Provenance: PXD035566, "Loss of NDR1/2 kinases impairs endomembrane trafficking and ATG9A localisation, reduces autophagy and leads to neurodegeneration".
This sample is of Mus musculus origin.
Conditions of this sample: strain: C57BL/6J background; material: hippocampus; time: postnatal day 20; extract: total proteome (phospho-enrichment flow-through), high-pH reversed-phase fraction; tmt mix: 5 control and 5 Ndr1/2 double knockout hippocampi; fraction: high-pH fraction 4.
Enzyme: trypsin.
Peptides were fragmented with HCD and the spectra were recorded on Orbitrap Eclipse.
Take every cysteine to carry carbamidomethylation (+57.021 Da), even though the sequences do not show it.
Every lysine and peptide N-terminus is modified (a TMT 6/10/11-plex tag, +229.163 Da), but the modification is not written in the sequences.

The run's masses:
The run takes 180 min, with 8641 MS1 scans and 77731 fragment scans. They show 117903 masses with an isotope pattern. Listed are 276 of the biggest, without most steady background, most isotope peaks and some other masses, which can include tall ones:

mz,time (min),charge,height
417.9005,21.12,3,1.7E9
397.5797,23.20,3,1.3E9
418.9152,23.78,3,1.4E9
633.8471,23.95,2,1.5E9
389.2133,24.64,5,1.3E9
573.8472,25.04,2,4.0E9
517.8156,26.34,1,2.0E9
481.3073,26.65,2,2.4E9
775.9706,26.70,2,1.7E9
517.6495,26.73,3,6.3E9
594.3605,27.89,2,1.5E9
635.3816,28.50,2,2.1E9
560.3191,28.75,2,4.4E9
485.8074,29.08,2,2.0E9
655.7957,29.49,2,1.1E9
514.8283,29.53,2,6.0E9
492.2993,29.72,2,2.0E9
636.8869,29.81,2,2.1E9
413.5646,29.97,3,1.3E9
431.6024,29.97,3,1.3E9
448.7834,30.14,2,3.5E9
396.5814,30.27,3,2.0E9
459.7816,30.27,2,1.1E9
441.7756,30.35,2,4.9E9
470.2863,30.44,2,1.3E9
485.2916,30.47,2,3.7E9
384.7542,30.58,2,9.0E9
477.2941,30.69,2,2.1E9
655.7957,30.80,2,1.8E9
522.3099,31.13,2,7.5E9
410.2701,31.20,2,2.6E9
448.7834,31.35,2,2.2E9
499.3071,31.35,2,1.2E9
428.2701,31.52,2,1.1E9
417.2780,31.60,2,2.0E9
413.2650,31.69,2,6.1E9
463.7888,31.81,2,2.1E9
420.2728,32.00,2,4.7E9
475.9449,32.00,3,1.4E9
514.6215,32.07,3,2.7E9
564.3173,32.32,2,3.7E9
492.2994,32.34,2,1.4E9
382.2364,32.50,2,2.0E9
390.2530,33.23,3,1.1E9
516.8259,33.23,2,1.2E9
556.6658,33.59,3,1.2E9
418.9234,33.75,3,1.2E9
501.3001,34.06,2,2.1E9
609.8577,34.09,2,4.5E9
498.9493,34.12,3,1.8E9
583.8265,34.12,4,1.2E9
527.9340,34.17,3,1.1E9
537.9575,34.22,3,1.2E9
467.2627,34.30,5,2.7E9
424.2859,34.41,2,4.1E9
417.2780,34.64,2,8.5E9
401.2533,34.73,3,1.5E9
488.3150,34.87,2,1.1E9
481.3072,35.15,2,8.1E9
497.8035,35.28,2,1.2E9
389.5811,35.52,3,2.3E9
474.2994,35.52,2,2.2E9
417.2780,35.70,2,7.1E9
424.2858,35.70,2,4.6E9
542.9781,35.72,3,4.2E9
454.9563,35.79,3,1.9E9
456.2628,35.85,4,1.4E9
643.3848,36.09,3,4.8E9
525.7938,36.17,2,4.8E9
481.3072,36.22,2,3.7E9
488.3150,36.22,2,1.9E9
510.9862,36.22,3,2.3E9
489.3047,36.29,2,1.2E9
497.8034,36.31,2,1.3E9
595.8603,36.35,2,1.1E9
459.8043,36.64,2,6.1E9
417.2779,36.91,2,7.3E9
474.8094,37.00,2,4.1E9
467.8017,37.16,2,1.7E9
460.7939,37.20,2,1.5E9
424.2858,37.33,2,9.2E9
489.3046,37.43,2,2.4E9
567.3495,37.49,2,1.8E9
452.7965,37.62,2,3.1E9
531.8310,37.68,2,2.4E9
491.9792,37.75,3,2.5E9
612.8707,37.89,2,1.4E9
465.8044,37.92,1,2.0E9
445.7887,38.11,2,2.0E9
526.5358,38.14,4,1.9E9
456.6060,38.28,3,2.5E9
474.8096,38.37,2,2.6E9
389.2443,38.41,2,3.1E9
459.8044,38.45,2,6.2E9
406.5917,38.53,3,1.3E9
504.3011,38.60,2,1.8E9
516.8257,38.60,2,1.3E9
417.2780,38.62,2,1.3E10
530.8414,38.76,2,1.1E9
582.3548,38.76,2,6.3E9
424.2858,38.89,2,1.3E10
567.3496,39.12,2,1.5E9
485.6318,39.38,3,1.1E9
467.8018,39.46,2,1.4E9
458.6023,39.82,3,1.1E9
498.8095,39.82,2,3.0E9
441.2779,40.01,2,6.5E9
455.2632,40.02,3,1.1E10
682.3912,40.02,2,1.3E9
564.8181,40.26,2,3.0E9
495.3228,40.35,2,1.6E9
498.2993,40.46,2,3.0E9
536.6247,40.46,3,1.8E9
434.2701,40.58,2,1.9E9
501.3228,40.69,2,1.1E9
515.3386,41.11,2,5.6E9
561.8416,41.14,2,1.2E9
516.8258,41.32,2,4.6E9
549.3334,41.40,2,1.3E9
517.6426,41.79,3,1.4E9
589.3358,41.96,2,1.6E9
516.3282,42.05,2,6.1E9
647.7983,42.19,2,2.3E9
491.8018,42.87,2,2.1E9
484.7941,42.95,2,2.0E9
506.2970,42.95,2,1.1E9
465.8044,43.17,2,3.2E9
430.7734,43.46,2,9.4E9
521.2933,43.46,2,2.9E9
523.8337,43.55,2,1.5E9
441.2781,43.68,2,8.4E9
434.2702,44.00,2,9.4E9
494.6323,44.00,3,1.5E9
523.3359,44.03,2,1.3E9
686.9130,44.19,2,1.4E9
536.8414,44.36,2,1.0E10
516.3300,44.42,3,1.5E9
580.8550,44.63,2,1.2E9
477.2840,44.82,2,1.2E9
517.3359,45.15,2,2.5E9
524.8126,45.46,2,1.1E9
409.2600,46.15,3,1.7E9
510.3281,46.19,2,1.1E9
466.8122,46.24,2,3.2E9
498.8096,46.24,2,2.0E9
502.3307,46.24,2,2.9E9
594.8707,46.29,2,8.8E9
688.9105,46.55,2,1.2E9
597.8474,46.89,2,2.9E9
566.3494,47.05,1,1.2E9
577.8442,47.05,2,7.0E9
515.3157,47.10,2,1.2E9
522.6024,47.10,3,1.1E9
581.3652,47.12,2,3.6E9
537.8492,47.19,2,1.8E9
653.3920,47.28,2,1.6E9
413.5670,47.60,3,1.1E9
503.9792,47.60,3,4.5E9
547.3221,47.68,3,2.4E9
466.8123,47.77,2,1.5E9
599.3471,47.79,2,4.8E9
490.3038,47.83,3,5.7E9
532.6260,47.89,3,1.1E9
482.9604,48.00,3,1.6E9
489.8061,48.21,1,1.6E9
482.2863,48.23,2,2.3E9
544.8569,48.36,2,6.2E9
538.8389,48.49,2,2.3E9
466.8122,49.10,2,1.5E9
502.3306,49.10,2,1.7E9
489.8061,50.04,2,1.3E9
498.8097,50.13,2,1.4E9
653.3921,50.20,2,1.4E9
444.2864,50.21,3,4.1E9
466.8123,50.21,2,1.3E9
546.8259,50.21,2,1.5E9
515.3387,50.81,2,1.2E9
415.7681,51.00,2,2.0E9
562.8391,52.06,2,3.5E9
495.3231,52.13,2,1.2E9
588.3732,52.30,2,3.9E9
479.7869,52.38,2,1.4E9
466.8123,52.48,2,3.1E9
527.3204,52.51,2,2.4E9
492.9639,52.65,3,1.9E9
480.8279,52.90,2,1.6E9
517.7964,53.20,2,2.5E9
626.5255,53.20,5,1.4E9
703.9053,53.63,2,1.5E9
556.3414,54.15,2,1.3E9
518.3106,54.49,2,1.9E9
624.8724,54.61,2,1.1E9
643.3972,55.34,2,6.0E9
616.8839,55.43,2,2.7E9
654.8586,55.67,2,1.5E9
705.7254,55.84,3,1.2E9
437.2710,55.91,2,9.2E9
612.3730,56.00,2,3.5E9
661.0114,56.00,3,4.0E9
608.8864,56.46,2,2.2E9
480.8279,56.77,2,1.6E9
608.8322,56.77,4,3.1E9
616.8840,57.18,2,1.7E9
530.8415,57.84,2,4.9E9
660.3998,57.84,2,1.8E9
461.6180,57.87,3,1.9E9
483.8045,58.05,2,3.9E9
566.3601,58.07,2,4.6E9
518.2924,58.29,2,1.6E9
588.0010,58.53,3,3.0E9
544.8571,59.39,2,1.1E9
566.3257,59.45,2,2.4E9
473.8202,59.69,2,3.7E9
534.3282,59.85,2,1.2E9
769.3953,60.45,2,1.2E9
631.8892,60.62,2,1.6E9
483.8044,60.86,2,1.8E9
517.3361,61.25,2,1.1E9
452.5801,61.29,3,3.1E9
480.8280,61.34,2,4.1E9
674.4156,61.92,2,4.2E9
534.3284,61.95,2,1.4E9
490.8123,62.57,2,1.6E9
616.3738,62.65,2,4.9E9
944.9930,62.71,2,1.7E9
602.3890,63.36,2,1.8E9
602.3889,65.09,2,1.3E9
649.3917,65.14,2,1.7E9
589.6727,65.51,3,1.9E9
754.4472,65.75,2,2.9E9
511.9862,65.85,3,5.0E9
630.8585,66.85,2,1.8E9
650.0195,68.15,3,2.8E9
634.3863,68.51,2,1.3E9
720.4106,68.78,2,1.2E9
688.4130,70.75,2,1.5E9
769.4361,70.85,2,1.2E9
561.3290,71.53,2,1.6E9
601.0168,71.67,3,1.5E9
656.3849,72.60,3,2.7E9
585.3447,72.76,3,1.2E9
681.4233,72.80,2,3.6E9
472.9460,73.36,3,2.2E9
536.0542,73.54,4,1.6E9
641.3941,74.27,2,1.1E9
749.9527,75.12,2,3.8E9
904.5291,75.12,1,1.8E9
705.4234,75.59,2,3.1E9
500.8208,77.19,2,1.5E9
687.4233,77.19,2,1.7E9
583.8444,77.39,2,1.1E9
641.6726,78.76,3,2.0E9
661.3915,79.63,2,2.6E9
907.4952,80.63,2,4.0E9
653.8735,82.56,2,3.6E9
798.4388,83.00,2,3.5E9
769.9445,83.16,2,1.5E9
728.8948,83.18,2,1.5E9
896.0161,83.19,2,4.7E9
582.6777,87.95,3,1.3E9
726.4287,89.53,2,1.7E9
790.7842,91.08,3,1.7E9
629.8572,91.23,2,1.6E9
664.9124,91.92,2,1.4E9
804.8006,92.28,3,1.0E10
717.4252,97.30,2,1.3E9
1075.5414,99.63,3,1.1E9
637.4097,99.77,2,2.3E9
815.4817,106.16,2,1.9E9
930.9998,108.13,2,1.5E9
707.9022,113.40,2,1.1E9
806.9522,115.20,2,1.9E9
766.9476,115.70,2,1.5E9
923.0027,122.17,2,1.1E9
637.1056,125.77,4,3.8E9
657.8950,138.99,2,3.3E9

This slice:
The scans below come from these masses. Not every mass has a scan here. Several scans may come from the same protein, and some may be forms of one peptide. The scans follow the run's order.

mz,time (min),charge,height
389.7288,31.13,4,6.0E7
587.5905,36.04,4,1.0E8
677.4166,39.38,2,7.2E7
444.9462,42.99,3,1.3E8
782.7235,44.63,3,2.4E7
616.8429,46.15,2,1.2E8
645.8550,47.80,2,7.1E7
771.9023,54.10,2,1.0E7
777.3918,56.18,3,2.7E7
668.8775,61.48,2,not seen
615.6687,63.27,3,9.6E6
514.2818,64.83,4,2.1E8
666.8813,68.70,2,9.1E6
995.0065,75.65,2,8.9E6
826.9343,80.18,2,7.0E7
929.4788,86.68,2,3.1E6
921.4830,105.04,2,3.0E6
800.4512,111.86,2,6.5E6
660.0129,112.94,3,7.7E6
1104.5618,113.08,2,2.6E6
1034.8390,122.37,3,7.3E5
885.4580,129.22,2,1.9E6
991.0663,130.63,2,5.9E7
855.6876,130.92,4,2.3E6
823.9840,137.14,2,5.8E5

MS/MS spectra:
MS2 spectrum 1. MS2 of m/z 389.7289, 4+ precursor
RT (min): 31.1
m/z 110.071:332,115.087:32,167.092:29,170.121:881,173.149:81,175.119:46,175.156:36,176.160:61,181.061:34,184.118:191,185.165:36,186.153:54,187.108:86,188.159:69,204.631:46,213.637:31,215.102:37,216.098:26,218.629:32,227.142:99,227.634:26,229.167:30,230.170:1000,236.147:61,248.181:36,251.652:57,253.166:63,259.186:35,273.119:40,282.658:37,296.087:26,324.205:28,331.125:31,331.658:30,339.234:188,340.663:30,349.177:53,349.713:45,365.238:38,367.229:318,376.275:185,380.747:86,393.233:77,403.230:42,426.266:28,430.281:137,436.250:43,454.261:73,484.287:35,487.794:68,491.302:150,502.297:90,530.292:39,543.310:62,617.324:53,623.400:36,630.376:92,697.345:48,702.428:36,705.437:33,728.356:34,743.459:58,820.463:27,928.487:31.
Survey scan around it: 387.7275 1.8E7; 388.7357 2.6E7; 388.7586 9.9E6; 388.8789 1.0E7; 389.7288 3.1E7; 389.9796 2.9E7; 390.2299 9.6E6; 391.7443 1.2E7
Plausible peptides:
1. HSQDVLRDK (very high, 99%)
From: Calcium-dependent secretion activator 1 (Cadps, Q80TJ1)
Ion assignments: 230.170 [tag ion], 110.071 [imm. H], 367.229 [b1], 184.118 [b1 2+], 339.234 [a1], 376.275 [y1], 491.302 [y2], 430.281 [y5 2+], 630.376 [y3-NH3], 380.747 [y4 2+], 454.261 [b2], 487.794 [y6 2+], 543.310 [y7-NH3 2+], 743.459 [y4-NH3], 349.177 [b4 2+], 697.345 [b4], 436.250 [b2-H2O], 282.658 [b3-H2O 2+], 484.287 [internal DVLR], 218.629 [b2-H2O 2+], 331.125 [internal SQD], 340.663 [b4-NH3 2+], 324.205 [y3 2+], 426.266 [a2], 227.634 [b2 2+]

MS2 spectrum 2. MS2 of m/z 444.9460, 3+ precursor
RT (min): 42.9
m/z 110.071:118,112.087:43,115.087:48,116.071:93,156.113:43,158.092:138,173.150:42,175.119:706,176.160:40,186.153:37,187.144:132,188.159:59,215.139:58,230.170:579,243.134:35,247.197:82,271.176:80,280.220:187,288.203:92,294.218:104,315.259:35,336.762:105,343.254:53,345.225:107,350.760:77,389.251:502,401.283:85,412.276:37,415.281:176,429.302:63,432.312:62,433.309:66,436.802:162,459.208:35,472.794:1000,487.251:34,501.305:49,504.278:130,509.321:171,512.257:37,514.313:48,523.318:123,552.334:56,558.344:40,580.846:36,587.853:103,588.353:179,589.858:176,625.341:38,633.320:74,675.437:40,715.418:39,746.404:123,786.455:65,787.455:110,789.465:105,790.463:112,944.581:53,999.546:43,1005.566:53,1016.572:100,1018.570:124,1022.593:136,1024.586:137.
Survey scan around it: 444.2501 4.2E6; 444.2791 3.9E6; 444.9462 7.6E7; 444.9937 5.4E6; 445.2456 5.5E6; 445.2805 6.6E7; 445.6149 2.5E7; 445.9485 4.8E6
Plausible peptides:
1. KLEDTIR (very high, 99%)
From: Calcium-dependent secretion activator 1 (Cadps, Q80TJ1)
Ion assignments: 472.794 [b4 2+], 175.119 [y1], 230.170 [tag ion], 389.251 [y3], 415.281 [b3 2+], 158.092 [y1-NH3], 187.144 [internal TI-CO], 504.278 [y4], 746.404 [y6], 523.318 [b5 2+], 294.218 [b1 2+], 288.203 [y2], 271.176 [y2-NH3], 350.760 [b2 2+], 633.320 [y5], 215.139 [internal TI], 944.581 [b4], 514.313 [b5-H2O 2+], 112.087 [imm. R-NH3], 459.208 [internal LEDT], 243.134 [internal LE], 487.251 [y4-NH3]

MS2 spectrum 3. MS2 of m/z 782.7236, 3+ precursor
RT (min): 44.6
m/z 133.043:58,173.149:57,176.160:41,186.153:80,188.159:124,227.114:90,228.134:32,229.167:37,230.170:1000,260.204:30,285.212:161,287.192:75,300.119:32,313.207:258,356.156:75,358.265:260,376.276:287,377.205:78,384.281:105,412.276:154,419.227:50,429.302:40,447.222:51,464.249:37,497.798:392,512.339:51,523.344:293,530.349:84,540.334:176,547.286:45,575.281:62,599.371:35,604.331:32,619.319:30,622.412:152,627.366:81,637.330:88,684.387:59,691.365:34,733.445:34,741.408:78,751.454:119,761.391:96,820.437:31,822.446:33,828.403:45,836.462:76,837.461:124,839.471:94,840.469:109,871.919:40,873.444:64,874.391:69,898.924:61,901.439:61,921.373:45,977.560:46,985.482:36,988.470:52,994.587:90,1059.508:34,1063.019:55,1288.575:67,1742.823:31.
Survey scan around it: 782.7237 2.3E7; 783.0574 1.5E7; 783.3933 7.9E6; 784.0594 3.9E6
Plausible peptides:
1. M[Oxidation]VQSGGCSANDSREVFK (very high, 99%)
From: Calcium-dependent secretion activator 1 (Cadps, Q80TJ1)
Ion assignments: 230.170 [tag ion], 497.798 [y6 2+], 523.344 [y2], 376.276 [y1], 358.265 [y1-H2O], 540.334 [b3-CH4SO], 412.276 [b2-CH4SO], 622.412 [y3], 751.454 [y4], 761.391 [precursor-CH4SO 3+], 994.587 [y6], 627.366 [b4-CH4SO], 741.408 [b6-CH4SO], 377.205 [b1], 1288.575 [b11-CH4SO], 901.439 [b7-CH4SO], 684.387 [b5-CH4SO], 133.043 [imm. C(cam)], 988.470 [b8-CH4SO], 977.560 [y6-NH3], 828.403 [y13 2+], 871.919 [y14 2+], 985.482 [y16 2+], 1059.508 [b9-CH4SO], 691.365 [b4], 733.445 [y4-H2O], 604.331 [b3], 1742.823 [y14]

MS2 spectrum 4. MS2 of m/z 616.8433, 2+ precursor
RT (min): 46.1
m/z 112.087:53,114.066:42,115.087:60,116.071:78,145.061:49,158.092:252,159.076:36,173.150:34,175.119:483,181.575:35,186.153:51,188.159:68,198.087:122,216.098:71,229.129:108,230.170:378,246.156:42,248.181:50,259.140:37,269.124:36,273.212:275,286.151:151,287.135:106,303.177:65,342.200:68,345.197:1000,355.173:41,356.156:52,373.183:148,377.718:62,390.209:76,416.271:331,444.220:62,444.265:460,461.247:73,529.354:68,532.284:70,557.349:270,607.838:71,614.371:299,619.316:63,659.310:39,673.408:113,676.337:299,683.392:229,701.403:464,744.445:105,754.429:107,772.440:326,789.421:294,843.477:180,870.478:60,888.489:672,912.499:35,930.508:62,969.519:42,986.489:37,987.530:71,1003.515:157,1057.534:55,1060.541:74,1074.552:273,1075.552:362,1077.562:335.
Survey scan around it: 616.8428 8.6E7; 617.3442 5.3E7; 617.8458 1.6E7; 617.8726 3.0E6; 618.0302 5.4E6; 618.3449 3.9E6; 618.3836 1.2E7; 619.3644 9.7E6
Plausible peptides:
1. DVLGSAASGAR (very high, 99%)
From: Calcium-dependent secretion activator 1 (Cadps, Q80TJ1)
Ion assignments: 345.197 [b1], 888.489 [y10], 175.119 [y1], 701.403 [b5], 444.265 [b2], 230.170 [tag ion], 416.271 [a2], 772.440 [b6], 614.371 [b4], 676.337 [y8], 789.421 [y9], 557.349 [b3], 158.092 [y1-NH3], 683.392 [b5-H2O], 843.477 [b7], 286.151 [y3-NH3], 373.183 [y4-NH3], 198.087 [internal GSA-H2O], 673.408 [a5], 229.129 [y2-NH3], 754.429 [b6-H2O], 287.135 [internal GSAA], 744.445 [a6], 390.209 [y4], 461.247 [y5], 607.838 [precursor-H2O 2+], 216.098 [internal GSA], 987.530 [b9], 532.284 [y6], 529.354 [a3], 303.177 [y3], 619.316 [y7], 444.220 [y5-NH3], 930.508 [b8], 870.478 [y10-H2O], 112.087 [imm. R-NH3], 145.061 [internal GS], 246.156 [y2], 969.519 [b9-H2O], 659.310 [y8-NH3], 159.076 [internal SA], 912.499 [b8-H2O]

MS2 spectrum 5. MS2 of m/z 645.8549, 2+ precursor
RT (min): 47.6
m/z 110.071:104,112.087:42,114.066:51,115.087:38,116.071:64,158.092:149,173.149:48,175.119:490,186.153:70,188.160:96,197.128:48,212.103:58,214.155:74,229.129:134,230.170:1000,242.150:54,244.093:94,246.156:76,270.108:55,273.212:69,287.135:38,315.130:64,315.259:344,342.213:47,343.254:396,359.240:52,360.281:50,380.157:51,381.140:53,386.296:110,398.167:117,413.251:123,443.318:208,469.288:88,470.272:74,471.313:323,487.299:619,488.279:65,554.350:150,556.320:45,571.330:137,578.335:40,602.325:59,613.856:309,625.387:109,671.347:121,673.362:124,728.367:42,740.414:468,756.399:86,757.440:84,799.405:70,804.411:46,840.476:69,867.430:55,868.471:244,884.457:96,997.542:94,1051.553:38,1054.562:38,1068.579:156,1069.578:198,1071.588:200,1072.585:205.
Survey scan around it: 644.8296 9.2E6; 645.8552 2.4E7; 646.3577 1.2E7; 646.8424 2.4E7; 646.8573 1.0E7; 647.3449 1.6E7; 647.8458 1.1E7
Plausible peptides:
1. LQM[Oxidation]ADQIAR (very high, 99%)
From: Calcium-dependent secretion activator 1 (Cadps, Q80TJ1)
Ion assignments: 230.170 [tag ion], 487.299 [y4], 175.119 [y1], 740.414 [b5-CH4SO], 343.254 [b1], 315.259 [a1], 471.313 [b2], 613.856 [precursor-CH4SO 2+], 868.471 [b6-CH4SO], 443.318 [a2], 554.350 [b3-CH4SO], 158.092 [y1-NH3], 229.129 [y2-NH3], 673.362 [y6], 625.387 [b4-CH4SO], 884.457 [y8-CH4SO], 469.288 [y4-H2O], 756.399 [y7-CH4SO], 246.156 [y2], 470.272 [y4-NH3], 315.130 [internal ADQ], 602.325 [y5], 359.240 [y3], 342.213 [y3-NH3], 804.411 [b5], 112.087 [imm. R-NH3]

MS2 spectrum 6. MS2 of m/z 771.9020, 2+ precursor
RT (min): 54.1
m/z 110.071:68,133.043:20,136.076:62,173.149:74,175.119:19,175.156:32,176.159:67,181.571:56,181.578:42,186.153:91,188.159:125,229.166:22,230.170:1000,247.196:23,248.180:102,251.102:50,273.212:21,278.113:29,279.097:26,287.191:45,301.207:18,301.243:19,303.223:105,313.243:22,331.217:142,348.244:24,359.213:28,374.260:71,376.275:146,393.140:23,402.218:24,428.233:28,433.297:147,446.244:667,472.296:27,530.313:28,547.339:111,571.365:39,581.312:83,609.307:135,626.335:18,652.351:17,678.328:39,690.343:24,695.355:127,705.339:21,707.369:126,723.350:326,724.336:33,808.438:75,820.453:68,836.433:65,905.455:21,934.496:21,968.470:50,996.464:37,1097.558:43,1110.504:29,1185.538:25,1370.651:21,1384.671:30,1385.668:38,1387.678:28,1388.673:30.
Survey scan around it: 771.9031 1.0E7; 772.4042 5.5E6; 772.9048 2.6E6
Plausible peptides:
1. TDYNLCNGK (very high, 99%)
From: Calcium-dependent secretion activator 1 (Cadps, Q80TJ1)
Ion assignments: 230.170 [tag ion], 446.244 [b2], 723.350 [b4], 433.297 [y2], 376.275 [y1], 331.217 [b1], 609.307 [b3], 695.355 [a4], 707.369 [y4], 547.339 [y3], 303.223 [a1], 581.312 [a3], 808.438 [a5], 820.453 [y5], 836.433 [b5], 136.076 [imm. Y], 968.470 [a6], 251.102 [internal DY-CO], 1097.558 [y7], 996.464 [b6], 278.113 [internal YN], 1110.504 [b7], 428.233 [b2-H2O], 530.313 [y3-NH3], 279.097 [internal DY], 690.343 [y4-NH3], 402.218 [y5-NH3 2+], 393.140 [internal DYN], 705.339 [b4-H2O], 934.496 [y6], 133.043 [imm. C(cam)]

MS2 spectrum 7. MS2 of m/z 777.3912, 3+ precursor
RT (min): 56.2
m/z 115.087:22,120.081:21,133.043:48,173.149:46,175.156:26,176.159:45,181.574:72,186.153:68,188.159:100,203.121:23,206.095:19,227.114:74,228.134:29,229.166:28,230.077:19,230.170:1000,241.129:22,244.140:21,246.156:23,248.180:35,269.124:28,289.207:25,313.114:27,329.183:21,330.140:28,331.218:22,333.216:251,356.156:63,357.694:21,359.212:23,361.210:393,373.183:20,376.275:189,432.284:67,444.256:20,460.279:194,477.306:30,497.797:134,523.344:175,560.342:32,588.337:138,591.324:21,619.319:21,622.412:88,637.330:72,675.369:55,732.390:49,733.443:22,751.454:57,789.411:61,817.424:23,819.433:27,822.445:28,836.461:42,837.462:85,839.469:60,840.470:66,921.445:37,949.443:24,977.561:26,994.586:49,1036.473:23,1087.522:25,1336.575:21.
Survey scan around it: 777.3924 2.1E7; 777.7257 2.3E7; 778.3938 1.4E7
Against scan 3, this peptide measures about 16.00 Da lighter. Shared peaks include that scan's y1, y2, y3, y4, y6 and y6 2+. Moved by the same mass: scan 3's b1 to 361.210, b3 to 588.337, b4 to 675.369.
Plausible peptides:
1. MVQSGGCSANDSREVFK (very high, 99%)
From: Calcium-dependent secretion activator 1 (Cadps, Q80TJ1)
Ion assignments: 230.170 [tag ion], 361.210 [b1], 333.216 [a1], 460.279 [b2], 376.275 [y1], 523.344 [y2], 588.337 [b3], 497.797 [y6 2+], 622.412 [y3], 432.284 [a2], 789.411 [b6], 751.454 [y4], 675.369 [b4], 732.390 [b5], 994.586 [y6], 133.043 [imm. C(cam)], 921.445 [a7], 560.342 [a3], 228.134 [internal VQ], 330.140 [internal QSGG], 977.561 [y6-NH3], 949.443 [b7], 1036.473 [b8], 733.443 [y4-H2O], 1336.575 [b11], 120.081 [imm. F], 244.140 [internal SR], 373.183 [internal SRE], 230.077 [internal ND]

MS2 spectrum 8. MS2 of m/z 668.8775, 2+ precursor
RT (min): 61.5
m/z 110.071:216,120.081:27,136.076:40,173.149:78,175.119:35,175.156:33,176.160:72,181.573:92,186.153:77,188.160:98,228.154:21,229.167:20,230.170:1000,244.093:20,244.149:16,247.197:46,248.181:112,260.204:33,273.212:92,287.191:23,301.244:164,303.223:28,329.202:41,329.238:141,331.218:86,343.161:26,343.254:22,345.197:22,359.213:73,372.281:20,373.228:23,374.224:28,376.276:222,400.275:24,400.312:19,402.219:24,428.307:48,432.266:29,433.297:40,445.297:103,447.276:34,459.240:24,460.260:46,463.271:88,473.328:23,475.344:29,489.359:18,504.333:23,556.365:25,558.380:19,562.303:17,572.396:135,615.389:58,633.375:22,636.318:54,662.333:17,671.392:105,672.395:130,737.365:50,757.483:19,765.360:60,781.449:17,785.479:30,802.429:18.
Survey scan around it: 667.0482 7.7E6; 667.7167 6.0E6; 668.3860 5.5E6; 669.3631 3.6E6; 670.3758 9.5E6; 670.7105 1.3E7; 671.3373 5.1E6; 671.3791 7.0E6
Plausible peptides:
1. ESW[Trp->Kynurenin]EPVK (low, 40%)
From: Calcium-dependent secretion activator 1 (Cadps, Q80TJ1), if the peptide is right
Ion assignments: 230.170 [tag ion], 376.276 [y1], 572.396 [y3], 331.218 [a1], 359.213 [b1], 765.360 [b4], 636.318 [b3], 737.365 [a4], 475.344 [y2]

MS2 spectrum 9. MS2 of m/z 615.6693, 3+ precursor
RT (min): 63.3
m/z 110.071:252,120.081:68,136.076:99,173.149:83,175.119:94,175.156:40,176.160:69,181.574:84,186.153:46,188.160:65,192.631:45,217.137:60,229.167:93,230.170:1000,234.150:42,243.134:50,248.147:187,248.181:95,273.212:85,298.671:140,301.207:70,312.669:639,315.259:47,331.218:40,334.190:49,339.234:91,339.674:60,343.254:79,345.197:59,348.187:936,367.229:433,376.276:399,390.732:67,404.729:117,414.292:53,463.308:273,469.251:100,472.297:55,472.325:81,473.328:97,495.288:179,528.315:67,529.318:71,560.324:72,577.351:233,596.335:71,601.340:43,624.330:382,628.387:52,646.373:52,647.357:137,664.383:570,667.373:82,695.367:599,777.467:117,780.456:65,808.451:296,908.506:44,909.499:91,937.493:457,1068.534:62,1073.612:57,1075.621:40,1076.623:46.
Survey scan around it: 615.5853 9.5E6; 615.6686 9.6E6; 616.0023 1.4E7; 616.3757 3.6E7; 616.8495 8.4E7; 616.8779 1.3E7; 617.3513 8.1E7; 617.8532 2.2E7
Plausible peptides:
1. HQEALEMISNSK (very high, 99%)
From: Secernin-3 (Scrn3, Q3TMH2)
Ion assignments: 230.170 [tag ion], 348.187 [b4 2+], 312.669 [b3 2+], 695.367 [b4], 664.383 [y4], 937.493 [b6], 367.229 [b1], 376.276 [y1], 624.330 [b3], 808.451 [b5], 463.308 [y2], 110.071 [imm. H], 577.351 [y3], 248.147 [b2 2+], 495.288 [b2], 647.357 [y4-NH3], 404.729 [b5 2+], 777.467 [y5], 469.251 [b6 2+], 909.499 [a6], 339.234 [a1], 667.373 [a4], 560.324 [y3-NH3], 596.335 [a3], 780.456 [a5], 1068.534 [b7], 339.674 [b4-NH3 2+], 646.373 [y4-H2O], 243.134 [internal LE], 908.506 [y6]

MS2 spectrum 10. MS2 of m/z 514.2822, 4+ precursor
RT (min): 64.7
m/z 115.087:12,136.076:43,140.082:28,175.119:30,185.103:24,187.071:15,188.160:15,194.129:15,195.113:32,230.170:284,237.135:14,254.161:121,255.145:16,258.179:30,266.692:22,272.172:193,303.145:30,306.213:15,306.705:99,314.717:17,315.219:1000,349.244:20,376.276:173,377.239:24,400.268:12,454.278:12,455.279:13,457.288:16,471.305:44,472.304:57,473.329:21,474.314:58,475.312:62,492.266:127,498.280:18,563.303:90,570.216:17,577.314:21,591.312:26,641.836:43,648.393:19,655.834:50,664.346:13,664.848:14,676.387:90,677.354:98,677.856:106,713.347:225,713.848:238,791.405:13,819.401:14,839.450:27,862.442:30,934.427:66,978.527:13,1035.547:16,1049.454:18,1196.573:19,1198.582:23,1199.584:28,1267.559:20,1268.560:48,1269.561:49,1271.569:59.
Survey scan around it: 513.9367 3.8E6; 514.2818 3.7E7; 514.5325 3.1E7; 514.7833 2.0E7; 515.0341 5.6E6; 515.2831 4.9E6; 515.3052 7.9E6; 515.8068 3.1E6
Plausible peptides:
1. FDAIYRGEEDPRK (very high, 99%)
From: Calcium-dependent secretion activator 1 (Cadps, Q80TJ1)
Ion assignments: 315.219 [y3 2+], 230.170 [tag ion], 713.848 [b10 2+ isotope], 713.347 [b10 2+], 376.276 [y1], 492.266 [b2], 254.161 [internal PR], 306.705 [y3-NH3 2+], 676.387 [b4], 563.303 [b3], 655.834 [b9 2+], 136.076 [imm. Y], 258.179 [y2-NH3 2+], 839.450 [b5], 591.312 [b8 2+], 377.239 [b1], 266.692 [y2 2+], 349.244 [a1], 648.393 [a4], 498.280 [b6 2+], 1035.547 [b7-NH3], 187.071 [internal DA], 978.527 [b6-NH3]

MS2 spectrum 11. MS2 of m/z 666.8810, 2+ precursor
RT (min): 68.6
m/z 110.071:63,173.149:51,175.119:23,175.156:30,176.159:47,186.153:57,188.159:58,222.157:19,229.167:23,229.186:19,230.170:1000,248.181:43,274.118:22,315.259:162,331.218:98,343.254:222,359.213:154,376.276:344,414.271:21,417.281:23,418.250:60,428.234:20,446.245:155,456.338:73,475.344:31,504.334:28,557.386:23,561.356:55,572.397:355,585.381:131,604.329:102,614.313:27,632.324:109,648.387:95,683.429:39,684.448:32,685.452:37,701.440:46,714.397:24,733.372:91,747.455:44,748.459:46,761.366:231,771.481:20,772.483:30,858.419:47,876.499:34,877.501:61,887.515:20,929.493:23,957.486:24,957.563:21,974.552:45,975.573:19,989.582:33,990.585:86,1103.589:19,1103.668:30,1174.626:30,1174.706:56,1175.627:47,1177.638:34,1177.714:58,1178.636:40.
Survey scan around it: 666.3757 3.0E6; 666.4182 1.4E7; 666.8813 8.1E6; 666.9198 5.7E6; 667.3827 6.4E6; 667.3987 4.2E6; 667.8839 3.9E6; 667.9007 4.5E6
Plausible peptides:
1. ESWEPVK (very high, 99%)
From: Calcium-dependent secretion activator 1 (Cadps, Q80TJ1)
Ion assignments: 230.170 [tag ion], 572.397 [y3], 376.276 [y1], 761.366 [b4], 446.245 [b2], 359.213 [b1], 632.324 [b3], 604.329 [a3], 331.218 [a1], 733.372 [a4], 418.250 [a2], 858.419 [b5], 701.440 [y4], 974.552 [y6], 683.429 [y4-H2O], 475.344 [y2], 614.313 [b3-H2O], 957.486 [b6], 929.493 [a6], 428.234 [b2-H2O], 887.515 [y5]
Likely co-fragmented peptide: IIEVSGQK/2 at m/z 666.42, with 456.338 [b2], 504.334 [y2], 561.356 [y3], 585.381 [b3], 648.387 [y4], 684.448 [b4], 747.455 [y5], 771.481 [b5], 876.499 [y6], 989.582 [y7]

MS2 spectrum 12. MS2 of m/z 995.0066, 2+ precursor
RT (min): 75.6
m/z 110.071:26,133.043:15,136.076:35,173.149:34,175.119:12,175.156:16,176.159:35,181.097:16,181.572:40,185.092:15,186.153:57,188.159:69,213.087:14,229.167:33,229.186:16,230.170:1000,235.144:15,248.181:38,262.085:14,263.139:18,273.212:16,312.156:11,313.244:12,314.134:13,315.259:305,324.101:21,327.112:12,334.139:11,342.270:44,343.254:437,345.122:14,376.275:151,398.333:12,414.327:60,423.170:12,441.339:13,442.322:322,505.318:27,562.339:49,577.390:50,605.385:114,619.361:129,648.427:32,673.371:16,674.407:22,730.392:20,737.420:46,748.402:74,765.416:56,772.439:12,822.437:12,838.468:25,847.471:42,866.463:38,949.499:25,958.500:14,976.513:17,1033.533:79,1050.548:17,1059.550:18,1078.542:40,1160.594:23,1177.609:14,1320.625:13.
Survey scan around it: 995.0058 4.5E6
Plausible peptides:
1. IVYCTM[Oxidation]EVEGGEK (very high, 99%)
From: Calcium-dependent secretion activator 1 (Cadps, Q80TJ1) (or a close relative)
Ion assignments: 230.170 [tag ion], 343.254 [b1], 442.322 [b2], 315.259 [a1], 376.275 [y1], 619.361 [y4], 605.385 [b3], 748.402 [y5], 414.327 [a2], 765.416 [b4], 577.390 [a3], 562.339 [y3], 737.420 [a4], 847.471 [y6], 1078.542 [b7-CH4SO], 866.463 [b5], 136.076 [imm. Y], 505.318 [y2], 949.499 [b6-CH4SO], 838.468 [a5], 1160.594 [y9-CH4SO], 324.101 [internal YC], 730.392 [y5-H2O], 263.139 [internal VY], 1059.550 [y8-CH4SO], 976.513 [y7], 133.043 [imm. C(cam)], 235.144 [internal VY-CO], 262.085 [internal CT], 958.500 [y7-H2O], 1177.609 [b8-CH4SO], 1320.625 [y10-CH4SO], 423.170 [internal VYC]

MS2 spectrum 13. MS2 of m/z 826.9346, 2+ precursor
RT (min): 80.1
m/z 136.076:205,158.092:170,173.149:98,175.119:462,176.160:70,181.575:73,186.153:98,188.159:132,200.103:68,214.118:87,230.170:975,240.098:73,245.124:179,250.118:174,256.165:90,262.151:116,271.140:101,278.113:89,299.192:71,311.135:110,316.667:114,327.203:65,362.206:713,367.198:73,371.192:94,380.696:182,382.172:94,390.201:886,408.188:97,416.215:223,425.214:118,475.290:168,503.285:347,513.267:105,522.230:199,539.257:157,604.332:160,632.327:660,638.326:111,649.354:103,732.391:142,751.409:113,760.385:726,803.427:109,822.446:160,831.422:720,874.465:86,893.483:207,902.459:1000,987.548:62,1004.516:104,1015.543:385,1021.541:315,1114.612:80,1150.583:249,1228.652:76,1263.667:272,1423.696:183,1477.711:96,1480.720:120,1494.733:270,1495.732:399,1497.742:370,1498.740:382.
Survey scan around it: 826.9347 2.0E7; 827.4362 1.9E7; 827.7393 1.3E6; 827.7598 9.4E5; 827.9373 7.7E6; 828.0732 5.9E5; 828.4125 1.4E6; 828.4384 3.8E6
Plausible peptides:
1. CLEQAALVNYSR (very high, 99%)
From: Calcium-dependent secretion activator 1 (Cadps, Q80TJ1)
Ion assignments: 902.459 [b6], 230.170 [tag ion], 390.201 [b1], 760.385 [b4], 831.422 [b5], 362.206 [a1], 632.327 [b3], 175.119 [y1], 1015.543 [b7], 503.285 [b2], 1021.541 [y9], 1263.667 [y11], 1150.583 [y10], 893.483 [y8], 136.076 [imm. Y], 522.230 [y4-NH3], 245.124 [y2-NH3], 250.118 [internal NY-CO], 158.092 [y1-NH3], 475.290 [a2], 822.446 [y7], 604.332 [a3], 539.257 [y4], 732.391 [a4], 425.214 [y3], 262.151 [y2], 751.409 [y6], 638.326 [y5], 803.427 [a5], 1004.516 [y9-NH3], 271.140 [internal QAA], 408.188 [y3-NH3], 371.192 [internal LEQ], 256.165 [internal AAL], 278.113 [internal NY], 214.118 [internal VN], 874.465 [a6], 1114.612 [b8], 1228.652 [b9], 200.103 [internal QA], 327.203 [internal LVN], 987.548 [a7]

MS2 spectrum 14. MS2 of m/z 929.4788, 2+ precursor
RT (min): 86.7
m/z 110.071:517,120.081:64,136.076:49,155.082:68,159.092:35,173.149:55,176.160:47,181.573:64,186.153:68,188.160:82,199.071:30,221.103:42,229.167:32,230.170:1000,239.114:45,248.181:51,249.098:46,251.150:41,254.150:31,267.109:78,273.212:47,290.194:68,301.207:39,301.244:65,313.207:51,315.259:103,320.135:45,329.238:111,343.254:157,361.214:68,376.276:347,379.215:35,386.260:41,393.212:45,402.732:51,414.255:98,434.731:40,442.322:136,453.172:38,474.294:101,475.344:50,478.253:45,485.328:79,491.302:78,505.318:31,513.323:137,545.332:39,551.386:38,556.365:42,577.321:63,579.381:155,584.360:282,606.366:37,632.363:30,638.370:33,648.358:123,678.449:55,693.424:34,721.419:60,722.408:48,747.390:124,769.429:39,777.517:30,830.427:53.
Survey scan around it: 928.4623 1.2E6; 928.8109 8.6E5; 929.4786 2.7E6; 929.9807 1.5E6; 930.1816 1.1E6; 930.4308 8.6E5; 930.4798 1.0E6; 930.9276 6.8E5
Plausible peptides:
1. LMASDM[Oxidation]IESCVK (very high, 99%)
From: Calcium-dependent secretion activator 1 (Cadps, Q80TJ1)
Ion assignments: 230.170 [tag ion], 376.276 [y1], 343.254 [b1], 747.390 [b5], 315.259 [a1], 474.294 [b2], 830.427 [b6-CH4SO], 475.344 [y2], 722.408 [y4], 545.332 [b3], 632.363 [b4]

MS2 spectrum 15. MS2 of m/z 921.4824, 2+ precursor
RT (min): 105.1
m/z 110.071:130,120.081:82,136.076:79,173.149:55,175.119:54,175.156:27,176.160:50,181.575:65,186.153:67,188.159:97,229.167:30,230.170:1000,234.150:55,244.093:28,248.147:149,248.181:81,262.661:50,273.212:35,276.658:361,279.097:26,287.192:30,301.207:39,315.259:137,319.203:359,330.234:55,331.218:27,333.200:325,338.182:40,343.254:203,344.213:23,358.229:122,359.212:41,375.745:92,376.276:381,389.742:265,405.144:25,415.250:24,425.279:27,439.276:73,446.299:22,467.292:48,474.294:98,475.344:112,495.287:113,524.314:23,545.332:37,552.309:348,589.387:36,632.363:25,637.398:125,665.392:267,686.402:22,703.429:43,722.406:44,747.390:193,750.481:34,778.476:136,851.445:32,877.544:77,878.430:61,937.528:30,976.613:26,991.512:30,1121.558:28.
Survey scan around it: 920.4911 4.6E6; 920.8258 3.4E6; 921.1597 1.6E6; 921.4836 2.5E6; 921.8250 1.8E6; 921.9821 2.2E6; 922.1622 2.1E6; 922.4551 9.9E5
Relative to scan 14, this peptide measures about 15.99 Da lighter. Recurring here: scan 14's b1, b2, b3, b4, b5, y1, y2 and y4.
Plausible peptides:
1. LMASDMIESCVK (very high, 99%)
From: Calcium-dependent secretion activator 1 (Cadps, Q80TJ1)
Ion assignments: 230.170 [tag ion], 376.276 [y1], 343.254 [b1], 747.390 [b5], 315.259 [a1], 475.344 [y2], 474.294 [b2], 878.430 [b6], 722.406 [y4], 545.332 [b3], 851.445 [y5], 991.512 [b7], 405.144 [internal MASD], 632.363 [b4], 446.299 [a2]
Likely co-fragmented peptide: GAHGIIVVYDVTDQESFNNVK/3 at m/z 921.83, with 358.229 [b2], 495.287 [b3], 552.309 [b4], 589.387 [y3], 665.392 [b5], 703.429 [y4], 778.476 [b6], 877.544 [b7], 937.528 [y6], 976.613 [b8]

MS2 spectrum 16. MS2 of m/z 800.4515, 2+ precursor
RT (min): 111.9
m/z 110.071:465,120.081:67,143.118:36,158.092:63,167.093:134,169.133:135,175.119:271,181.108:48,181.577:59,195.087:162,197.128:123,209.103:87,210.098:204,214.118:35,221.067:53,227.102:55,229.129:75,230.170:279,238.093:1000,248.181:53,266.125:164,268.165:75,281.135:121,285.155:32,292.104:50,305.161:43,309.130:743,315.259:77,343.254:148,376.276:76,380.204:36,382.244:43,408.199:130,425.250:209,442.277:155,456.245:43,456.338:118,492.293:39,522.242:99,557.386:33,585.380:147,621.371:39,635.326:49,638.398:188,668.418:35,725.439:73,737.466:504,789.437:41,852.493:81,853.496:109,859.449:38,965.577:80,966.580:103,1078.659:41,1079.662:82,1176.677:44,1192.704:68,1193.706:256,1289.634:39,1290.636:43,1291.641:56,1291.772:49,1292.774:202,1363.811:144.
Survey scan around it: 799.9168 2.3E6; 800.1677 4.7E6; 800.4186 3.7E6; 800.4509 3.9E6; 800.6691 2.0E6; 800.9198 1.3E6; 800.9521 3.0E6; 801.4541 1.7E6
Plausible peptides: no peptide assigned

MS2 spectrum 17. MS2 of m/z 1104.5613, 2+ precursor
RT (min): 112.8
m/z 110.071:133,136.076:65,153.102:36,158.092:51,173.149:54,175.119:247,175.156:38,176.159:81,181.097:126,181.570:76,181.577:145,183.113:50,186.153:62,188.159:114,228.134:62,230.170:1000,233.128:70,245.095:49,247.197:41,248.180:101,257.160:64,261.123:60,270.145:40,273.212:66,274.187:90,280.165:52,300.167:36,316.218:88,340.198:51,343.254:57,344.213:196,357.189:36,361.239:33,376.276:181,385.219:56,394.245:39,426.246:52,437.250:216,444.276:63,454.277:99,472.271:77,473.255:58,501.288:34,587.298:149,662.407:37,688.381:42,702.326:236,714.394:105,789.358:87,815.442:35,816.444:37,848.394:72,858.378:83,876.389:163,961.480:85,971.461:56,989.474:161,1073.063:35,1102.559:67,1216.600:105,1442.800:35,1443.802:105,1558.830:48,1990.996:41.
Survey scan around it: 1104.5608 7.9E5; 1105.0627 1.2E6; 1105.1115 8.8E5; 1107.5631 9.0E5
Plausible peptides:
1. NQDDSSLLNLTPYPM[Oxidation]VR (very high, 99%)
From: Regulator of G-protein signaling 7-binding protein (Rgs7bp, Q8BQP9)
Ion assignments: 230.170 [tag ion], 175.119 [y1], 702.326 [b4], 344.213 [b1], 876.389 [b6], 989.474 [b7], 587.298 [b3], 1216.600 [b9], 714.394 [y6-CH4SO], 454.277 [y4-CH4SO], 274.187 [y2], 316.218 [a1], 789.358 [b5], 961.480 [a7], 858.378 [b6-H2O], 472.271 [b2], 848.394 [a6], 1102.559 [b8], 136.076 [imm. Y], 257.160 [y2-NH3], 444.276 [a2], 971.461 [b7-H2O], 158.092 [y1-NH3], 1442.800 [y13-CH4SO], 815.442 [y7-CH4SO]

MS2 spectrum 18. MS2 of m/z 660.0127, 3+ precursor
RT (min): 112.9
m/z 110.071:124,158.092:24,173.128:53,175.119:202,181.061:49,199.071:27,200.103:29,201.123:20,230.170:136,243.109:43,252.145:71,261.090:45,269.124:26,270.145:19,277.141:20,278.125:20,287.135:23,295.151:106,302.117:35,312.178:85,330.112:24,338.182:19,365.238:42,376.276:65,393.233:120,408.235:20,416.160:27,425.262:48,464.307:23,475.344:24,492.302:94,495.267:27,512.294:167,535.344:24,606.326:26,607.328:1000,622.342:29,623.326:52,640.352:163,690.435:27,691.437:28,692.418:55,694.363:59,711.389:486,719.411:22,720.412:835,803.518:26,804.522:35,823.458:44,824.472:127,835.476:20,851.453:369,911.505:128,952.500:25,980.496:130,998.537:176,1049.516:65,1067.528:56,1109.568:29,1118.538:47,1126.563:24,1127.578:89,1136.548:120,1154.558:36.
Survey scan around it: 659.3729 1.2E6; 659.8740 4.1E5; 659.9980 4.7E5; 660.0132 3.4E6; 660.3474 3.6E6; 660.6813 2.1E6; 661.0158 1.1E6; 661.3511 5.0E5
Plausible peptides:
1. YVDLMESSIAQSIHR (very high, 99%)
From: Calcium-dependent secretion activator 1 (Cadps, Q80TJ1)
Ion assignments: 607.328 [b3], 720.412 [b4], 711.389 [y6], 851.453 [b5], 175.119 [y1], 998.537 [y9], 512.294 [y4], 640.352 [y5], 230.170 [tag ion], 980.496 [b6], 911.505 [y8], 824.472 [y7], 110.071 [imm. H], 1136.548 [b8-H2O], 393.233 [b1], 295.151 [y2-NH3], 492.302 [b2], 1127.578 [y10], 312.178 [y2], 1049.516 [b7-H2O], 694.363 [y6-NH3], 1067.528 [b7], 692.418 [a4], 173.128 [internal SI-CO], 623.326 [y5-NH3], 425.262 [y3], 261.090 [internal ME], 823.458 [a5], 365.238 [a1], 1154.558 [b8], 1109.568 [y10-H2O], 200.103 [internal AQ], 622.342 [y5-H2O], 495.267 [y4-NH3], 269.124 [internal AQS-H2O], 952.500 [a6], 158.092 [y1-NH3], 1126.563 [a8], 464.307 [a2], 287.135 [internal AQS], 408.235 [y3-NH3], 201.123 [internal SI], 338.182 [internal SIH]

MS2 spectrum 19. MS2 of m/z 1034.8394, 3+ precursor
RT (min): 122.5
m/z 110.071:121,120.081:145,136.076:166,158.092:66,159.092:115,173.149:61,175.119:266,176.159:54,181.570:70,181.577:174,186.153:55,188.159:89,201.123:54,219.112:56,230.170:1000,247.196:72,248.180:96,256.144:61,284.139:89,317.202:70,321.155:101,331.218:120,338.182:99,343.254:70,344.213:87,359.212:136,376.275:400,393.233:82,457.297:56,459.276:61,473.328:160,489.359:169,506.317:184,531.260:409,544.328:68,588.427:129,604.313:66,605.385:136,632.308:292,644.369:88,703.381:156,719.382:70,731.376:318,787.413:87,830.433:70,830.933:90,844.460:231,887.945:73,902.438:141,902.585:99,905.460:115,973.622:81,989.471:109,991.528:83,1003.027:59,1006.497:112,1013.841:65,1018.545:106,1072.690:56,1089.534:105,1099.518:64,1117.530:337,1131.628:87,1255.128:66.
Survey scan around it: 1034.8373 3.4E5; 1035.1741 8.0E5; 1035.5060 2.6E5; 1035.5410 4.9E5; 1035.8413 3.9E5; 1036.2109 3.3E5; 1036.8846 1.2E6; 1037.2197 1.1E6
Plausible peptides:
1. EGDTVIFASDDEQDRILWVQAM[Oxidation]YR (high, 90%)
From: Calcium-dependent secretion activator 1 (Cadps, Q80TJ1) (or a close relative)
Ion assignments: 230.170 [tag ion], 531.260 [b3], 731.376 [b5], 632.308 [b4], 175.119 [y1], 844.460 [b6], 136.076 [imm. Y], 703.381 [a5], 120.081 [imm. F], 359.212 [b1], 331.218 [a1], 159.092 [imm. W], 905.460 [y7-CH4SO], 1018.545 [y8-CH4SO], 321.155 [y2-NH3], 338.182 [y2], 1131.628 [y9-CH4SO], 991.528 [b7], 719.382 [y6-CH4SO], 604.313 [a4], 158.092 [y1-NH3]

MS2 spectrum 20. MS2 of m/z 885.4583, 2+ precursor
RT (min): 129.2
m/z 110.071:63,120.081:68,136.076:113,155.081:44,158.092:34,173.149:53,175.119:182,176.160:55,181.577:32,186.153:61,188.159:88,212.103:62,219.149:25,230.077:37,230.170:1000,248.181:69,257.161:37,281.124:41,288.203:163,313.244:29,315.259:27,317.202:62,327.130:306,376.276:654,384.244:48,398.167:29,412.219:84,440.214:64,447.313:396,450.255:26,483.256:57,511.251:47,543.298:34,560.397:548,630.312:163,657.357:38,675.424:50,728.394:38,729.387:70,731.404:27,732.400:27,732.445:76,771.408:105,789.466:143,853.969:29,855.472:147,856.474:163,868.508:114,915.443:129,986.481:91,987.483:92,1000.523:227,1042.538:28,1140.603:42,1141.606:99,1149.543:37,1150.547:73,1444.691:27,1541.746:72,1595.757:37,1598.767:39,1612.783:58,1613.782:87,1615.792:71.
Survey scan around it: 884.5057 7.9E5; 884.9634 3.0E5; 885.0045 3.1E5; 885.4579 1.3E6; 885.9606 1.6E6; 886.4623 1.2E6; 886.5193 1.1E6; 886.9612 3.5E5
Plausible peptides:
1. PGMDVADAYVTFVR (very high, 99%)
From: Calcium-dependent secretion activator 1 (Cadps, Q80TJ1)
Ion assignments: 230.170 [tag ion], 175.119 [y1], 630.312 [b4], 855.472 [y7], 915.443 [b7], 136.076 [imm. Y], 987.483 [b8 isotope], 986.481 [b8], 729.387 [b5], 120.081 [imm. F], 384.244 [b2], 1140.603 [y10], 257.161 [y2-NH3], 1149.543 [b9], 158.092 [y1-NH3]

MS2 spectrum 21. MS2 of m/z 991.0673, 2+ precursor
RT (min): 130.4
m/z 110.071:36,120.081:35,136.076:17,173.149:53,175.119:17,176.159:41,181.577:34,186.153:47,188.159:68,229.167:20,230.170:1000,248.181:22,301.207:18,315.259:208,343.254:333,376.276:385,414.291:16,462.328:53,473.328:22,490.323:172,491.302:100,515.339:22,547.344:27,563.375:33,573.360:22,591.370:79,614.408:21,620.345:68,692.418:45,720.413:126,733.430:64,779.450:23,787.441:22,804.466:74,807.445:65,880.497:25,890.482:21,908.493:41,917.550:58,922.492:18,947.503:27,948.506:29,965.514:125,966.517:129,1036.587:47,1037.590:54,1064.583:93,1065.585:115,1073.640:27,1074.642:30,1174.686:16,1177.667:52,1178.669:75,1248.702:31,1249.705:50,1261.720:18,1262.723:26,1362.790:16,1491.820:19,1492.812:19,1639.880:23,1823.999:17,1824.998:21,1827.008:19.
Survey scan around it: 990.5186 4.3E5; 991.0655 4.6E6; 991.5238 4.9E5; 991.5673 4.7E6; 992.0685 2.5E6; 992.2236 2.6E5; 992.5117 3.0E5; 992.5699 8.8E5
Plausible peptides:
1. LFTESTGVLALEDK (very high, 99%)
From: Calcium-dependent secretion activator 1 (Cadps, Q80TJ1) (or a close relative)
Ion assignments: 230.170 [tag ion], 376.276 [y1], 343.254 [b1], 315.259 [a1], 490.323 [b2], 966.517 [b7 isotope], 720.413 [b4], 965.514 [b7], 1065.585 [b8 isotope], 491.302 [y2], 1064.583 [b8], 591.370 [b3], 1178.669 [b9 isotope], 804.466 [y5], 620.345 [y3], 807.445 [b5], 733.430 [y4], 917.550 [y6], 1037.590 [a8 isotope], 462.328 [a2], 1177.667 [b9], 1036.587 [a8], 692.418 [a4], 908.493 [b6], 120.081 [imm. F], 563.375 [a3], 1248.702 [b10], 1074.642 [y8 isotope], 948.506 [b7-H2O isotope], 1073.640 [y8], 947.503 [b7-H2O], 1262.723 [y10 isotope], 880.497 [a6], 779.450 [a5], 573.360 [b3-H2O], 787.441 [y5-NH3], 890.482 [b6-H2O], 1492.812 [y12 isotope], 1491.820 [y12], 1261.720 [y10], 1174.686 [y9]

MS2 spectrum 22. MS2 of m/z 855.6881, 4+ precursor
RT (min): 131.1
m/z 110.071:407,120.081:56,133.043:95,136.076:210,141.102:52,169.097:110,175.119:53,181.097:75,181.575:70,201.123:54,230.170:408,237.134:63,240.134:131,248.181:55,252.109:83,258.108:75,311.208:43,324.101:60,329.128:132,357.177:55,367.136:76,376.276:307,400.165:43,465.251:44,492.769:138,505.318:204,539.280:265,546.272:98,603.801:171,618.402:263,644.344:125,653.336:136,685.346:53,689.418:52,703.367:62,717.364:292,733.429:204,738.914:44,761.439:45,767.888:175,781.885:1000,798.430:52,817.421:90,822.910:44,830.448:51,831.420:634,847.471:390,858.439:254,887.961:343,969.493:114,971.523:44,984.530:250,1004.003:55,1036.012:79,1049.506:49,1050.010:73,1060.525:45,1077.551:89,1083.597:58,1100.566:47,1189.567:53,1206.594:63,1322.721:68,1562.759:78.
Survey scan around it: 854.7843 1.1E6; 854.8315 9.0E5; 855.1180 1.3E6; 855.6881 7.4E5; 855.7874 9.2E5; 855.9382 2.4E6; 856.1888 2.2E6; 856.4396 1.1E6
Plausible peptides:
1. NSDRLFDEVQEVIYCPAAVHNDLEK (very high, 99%)
From: Secernin-3 (Scrn3, Q3TMH2)
Ion assignments: 781.885 [b11 2+], 831.420 [b12 2+], 230.170 [tag ion], 110.071 [imm. H], 847.471 [y5], 887.961 [b13 2+], 376.276 [y1], 717.364 [b10 2+], 539.280 [b7 2+], 618.402 [y3], 984.530 [y6], 136.076 [imm. Y], 505.318 [y2], 733.429 [y4], 603.801 [b8 2+], 492.769 [y6 2+], 653.336 [b9 2+], 329.128 [internal CPA], 240.134 [internal PAA], 969.493 [b14 2+], 169.097 [internal PA], 546.272 [b3], 133.043 [imm. C(cam)], 1077.551 [b7], 252.109 [internal HN], 1562.759 [b11], 367.136 [internal HND], 258.108 [internal QE], 1050.010 [b15 2+ isotope], 1322.721 [y10], 1206.594 [b8], 237.134 [internal VH], 324.101 [internal YC], 1083.597 [y7], 120.081 [imm. F], 357.177 [internal EVQ], 1189.567 [b8-NH3], 685.346 [b4-NH3], 798.430 [b5-NH3], 141.102 [internal PA-CO], 830.448 [y5-NH3], 1049.506 [b15 2+], 1060.525 [b7-NH3], 822.910 [b12-NH3 2+], 400.165 [internal CPAA]

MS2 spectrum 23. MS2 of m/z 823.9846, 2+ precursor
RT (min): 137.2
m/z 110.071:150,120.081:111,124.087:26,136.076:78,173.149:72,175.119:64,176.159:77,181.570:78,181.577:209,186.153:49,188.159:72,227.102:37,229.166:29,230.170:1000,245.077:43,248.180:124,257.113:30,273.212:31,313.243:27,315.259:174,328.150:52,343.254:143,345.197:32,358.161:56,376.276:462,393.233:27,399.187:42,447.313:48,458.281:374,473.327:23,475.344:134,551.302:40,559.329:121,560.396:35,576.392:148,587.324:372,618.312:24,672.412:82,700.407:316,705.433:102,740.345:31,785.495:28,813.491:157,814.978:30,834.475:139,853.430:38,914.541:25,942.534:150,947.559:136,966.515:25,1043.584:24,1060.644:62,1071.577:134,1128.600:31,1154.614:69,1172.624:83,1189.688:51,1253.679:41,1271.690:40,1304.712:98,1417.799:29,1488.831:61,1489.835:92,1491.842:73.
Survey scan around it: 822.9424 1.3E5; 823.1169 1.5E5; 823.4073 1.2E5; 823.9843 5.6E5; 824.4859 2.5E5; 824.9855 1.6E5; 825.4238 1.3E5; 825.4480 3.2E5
Plausible peptides:
1. IDELIEETVK (very high, 99%)
From: Calcium-dependent secretion activator 1 (Cadps, Q80TJ1)
Ion assignments: 230.170 [tag ion], 376.276 [y1], 458.281 [b2], 587.324 [b3], 700.407 [b4], 315.259 [a1], 813.491 [b5], 942.534 [b6], 576.392 [y3], 343.254 [b1], 834.475 [y5], 947.559 [y6], 475.344 [y2], 1071.577 [b7], 559.329 [a3], 705.433 [y4], 1304.712 [y9], 1172.624 [b8], 672.412 [a4], 1154.614 [b8-H2O], 1060.644 [y7], 358.161 [internal DEL], 1189.688 [y8], 245.077 [internal DE], 1253.679 [b9-H2O], 1271.690 [b9], 814.978 [precursor-H2O 2+], 785.495 [a5], 914.541 [a6], 1043.584 [a7]

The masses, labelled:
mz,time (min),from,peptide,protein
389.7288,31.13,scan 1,HSQDVLRDK,Cadps
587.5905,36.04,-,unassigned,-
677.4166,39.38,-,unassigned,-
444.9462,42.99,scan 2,KLEDTIR,Cadps
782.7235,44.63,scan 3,M[Oxidation]VQSGGCSANDSREVFK,Cadps
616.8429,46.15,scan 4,DVLGSAASGAR,Cadps
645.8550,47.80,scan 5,LQM[Oxidation]ADQIAR,Cadps
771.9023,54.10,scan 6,TDYNLCNGK,Cadps
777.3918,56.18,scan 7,MVQSGGCSANDSREVFK,Cadps
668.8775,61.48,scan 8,ESW[Trp->Kynurenin]EPVK (only a guess),"Cadps, if the peptide is right"
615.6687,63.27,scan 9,HQEALEMISNSK,Scrn3
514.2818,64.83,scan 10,FDAIYRGEEDPRK,Cadps
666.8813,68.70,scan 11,ESWEPVK,Cadps
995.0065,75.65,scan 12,IVYCTM[Oxidation]EVEGGEK,Cadps (or a close relative)
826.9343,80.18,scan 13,CLEQAALVNYSR,Cadps
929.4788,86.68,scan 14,LMASDM[Oxidation]IESCVK,Cadps
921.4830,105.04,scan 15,LMASDMIESCVK,Cadps
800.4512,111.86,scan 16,unassigned,-
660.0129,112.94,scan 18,YVDLMESSIAQSIHR,Cadps
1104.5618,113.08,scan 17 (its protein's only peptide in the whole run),NQDDSSLLNLTPYPM[Oxidation]VR,Rgs7bp (rests on one peptide)
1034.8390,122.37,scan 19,EGDTVIFASDDEQDRILWVQAM[Oxidation]YR,Cadps (or a close relative)
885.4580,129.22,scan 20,PGMDVADAYVTFVR,Cadps
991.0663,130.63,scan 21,LFTESTGVLALEDK,Cadps (or a close relative)
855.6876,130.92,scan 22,NSDRLFDEVQEVIYCPAAVHNDLEK,Scrn3
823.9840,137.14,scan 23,IDELIEETVK,Cadps

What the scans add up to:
- Scans 1, 2, 3, 4, 5, 6, 7, 10, 11, 12, 13, 14, 15, 18, 19, 20, 21 and 23: 16 peptides of Calcium-dependent secretion activator 1 (Cadps, Q80TJ1). These scans cover residues 22-32, 194-210, 239-251, 313-321, 416-428, 460-473, 596-619, 843-854, 880-886, 962-970, 986-1000, 1005-1011, 1100-1111, 1168-1177 and 1227-1249 of its 1355 residues. 3 of the peptides could also come from a close relative. Scan 8 may belong here too.
- Scans 9 and 22: 2 peptides of Secernin-3 (Scrn3, Q3TMH2). These scans cover residues 26-50 and 351-362 of its 418 residues.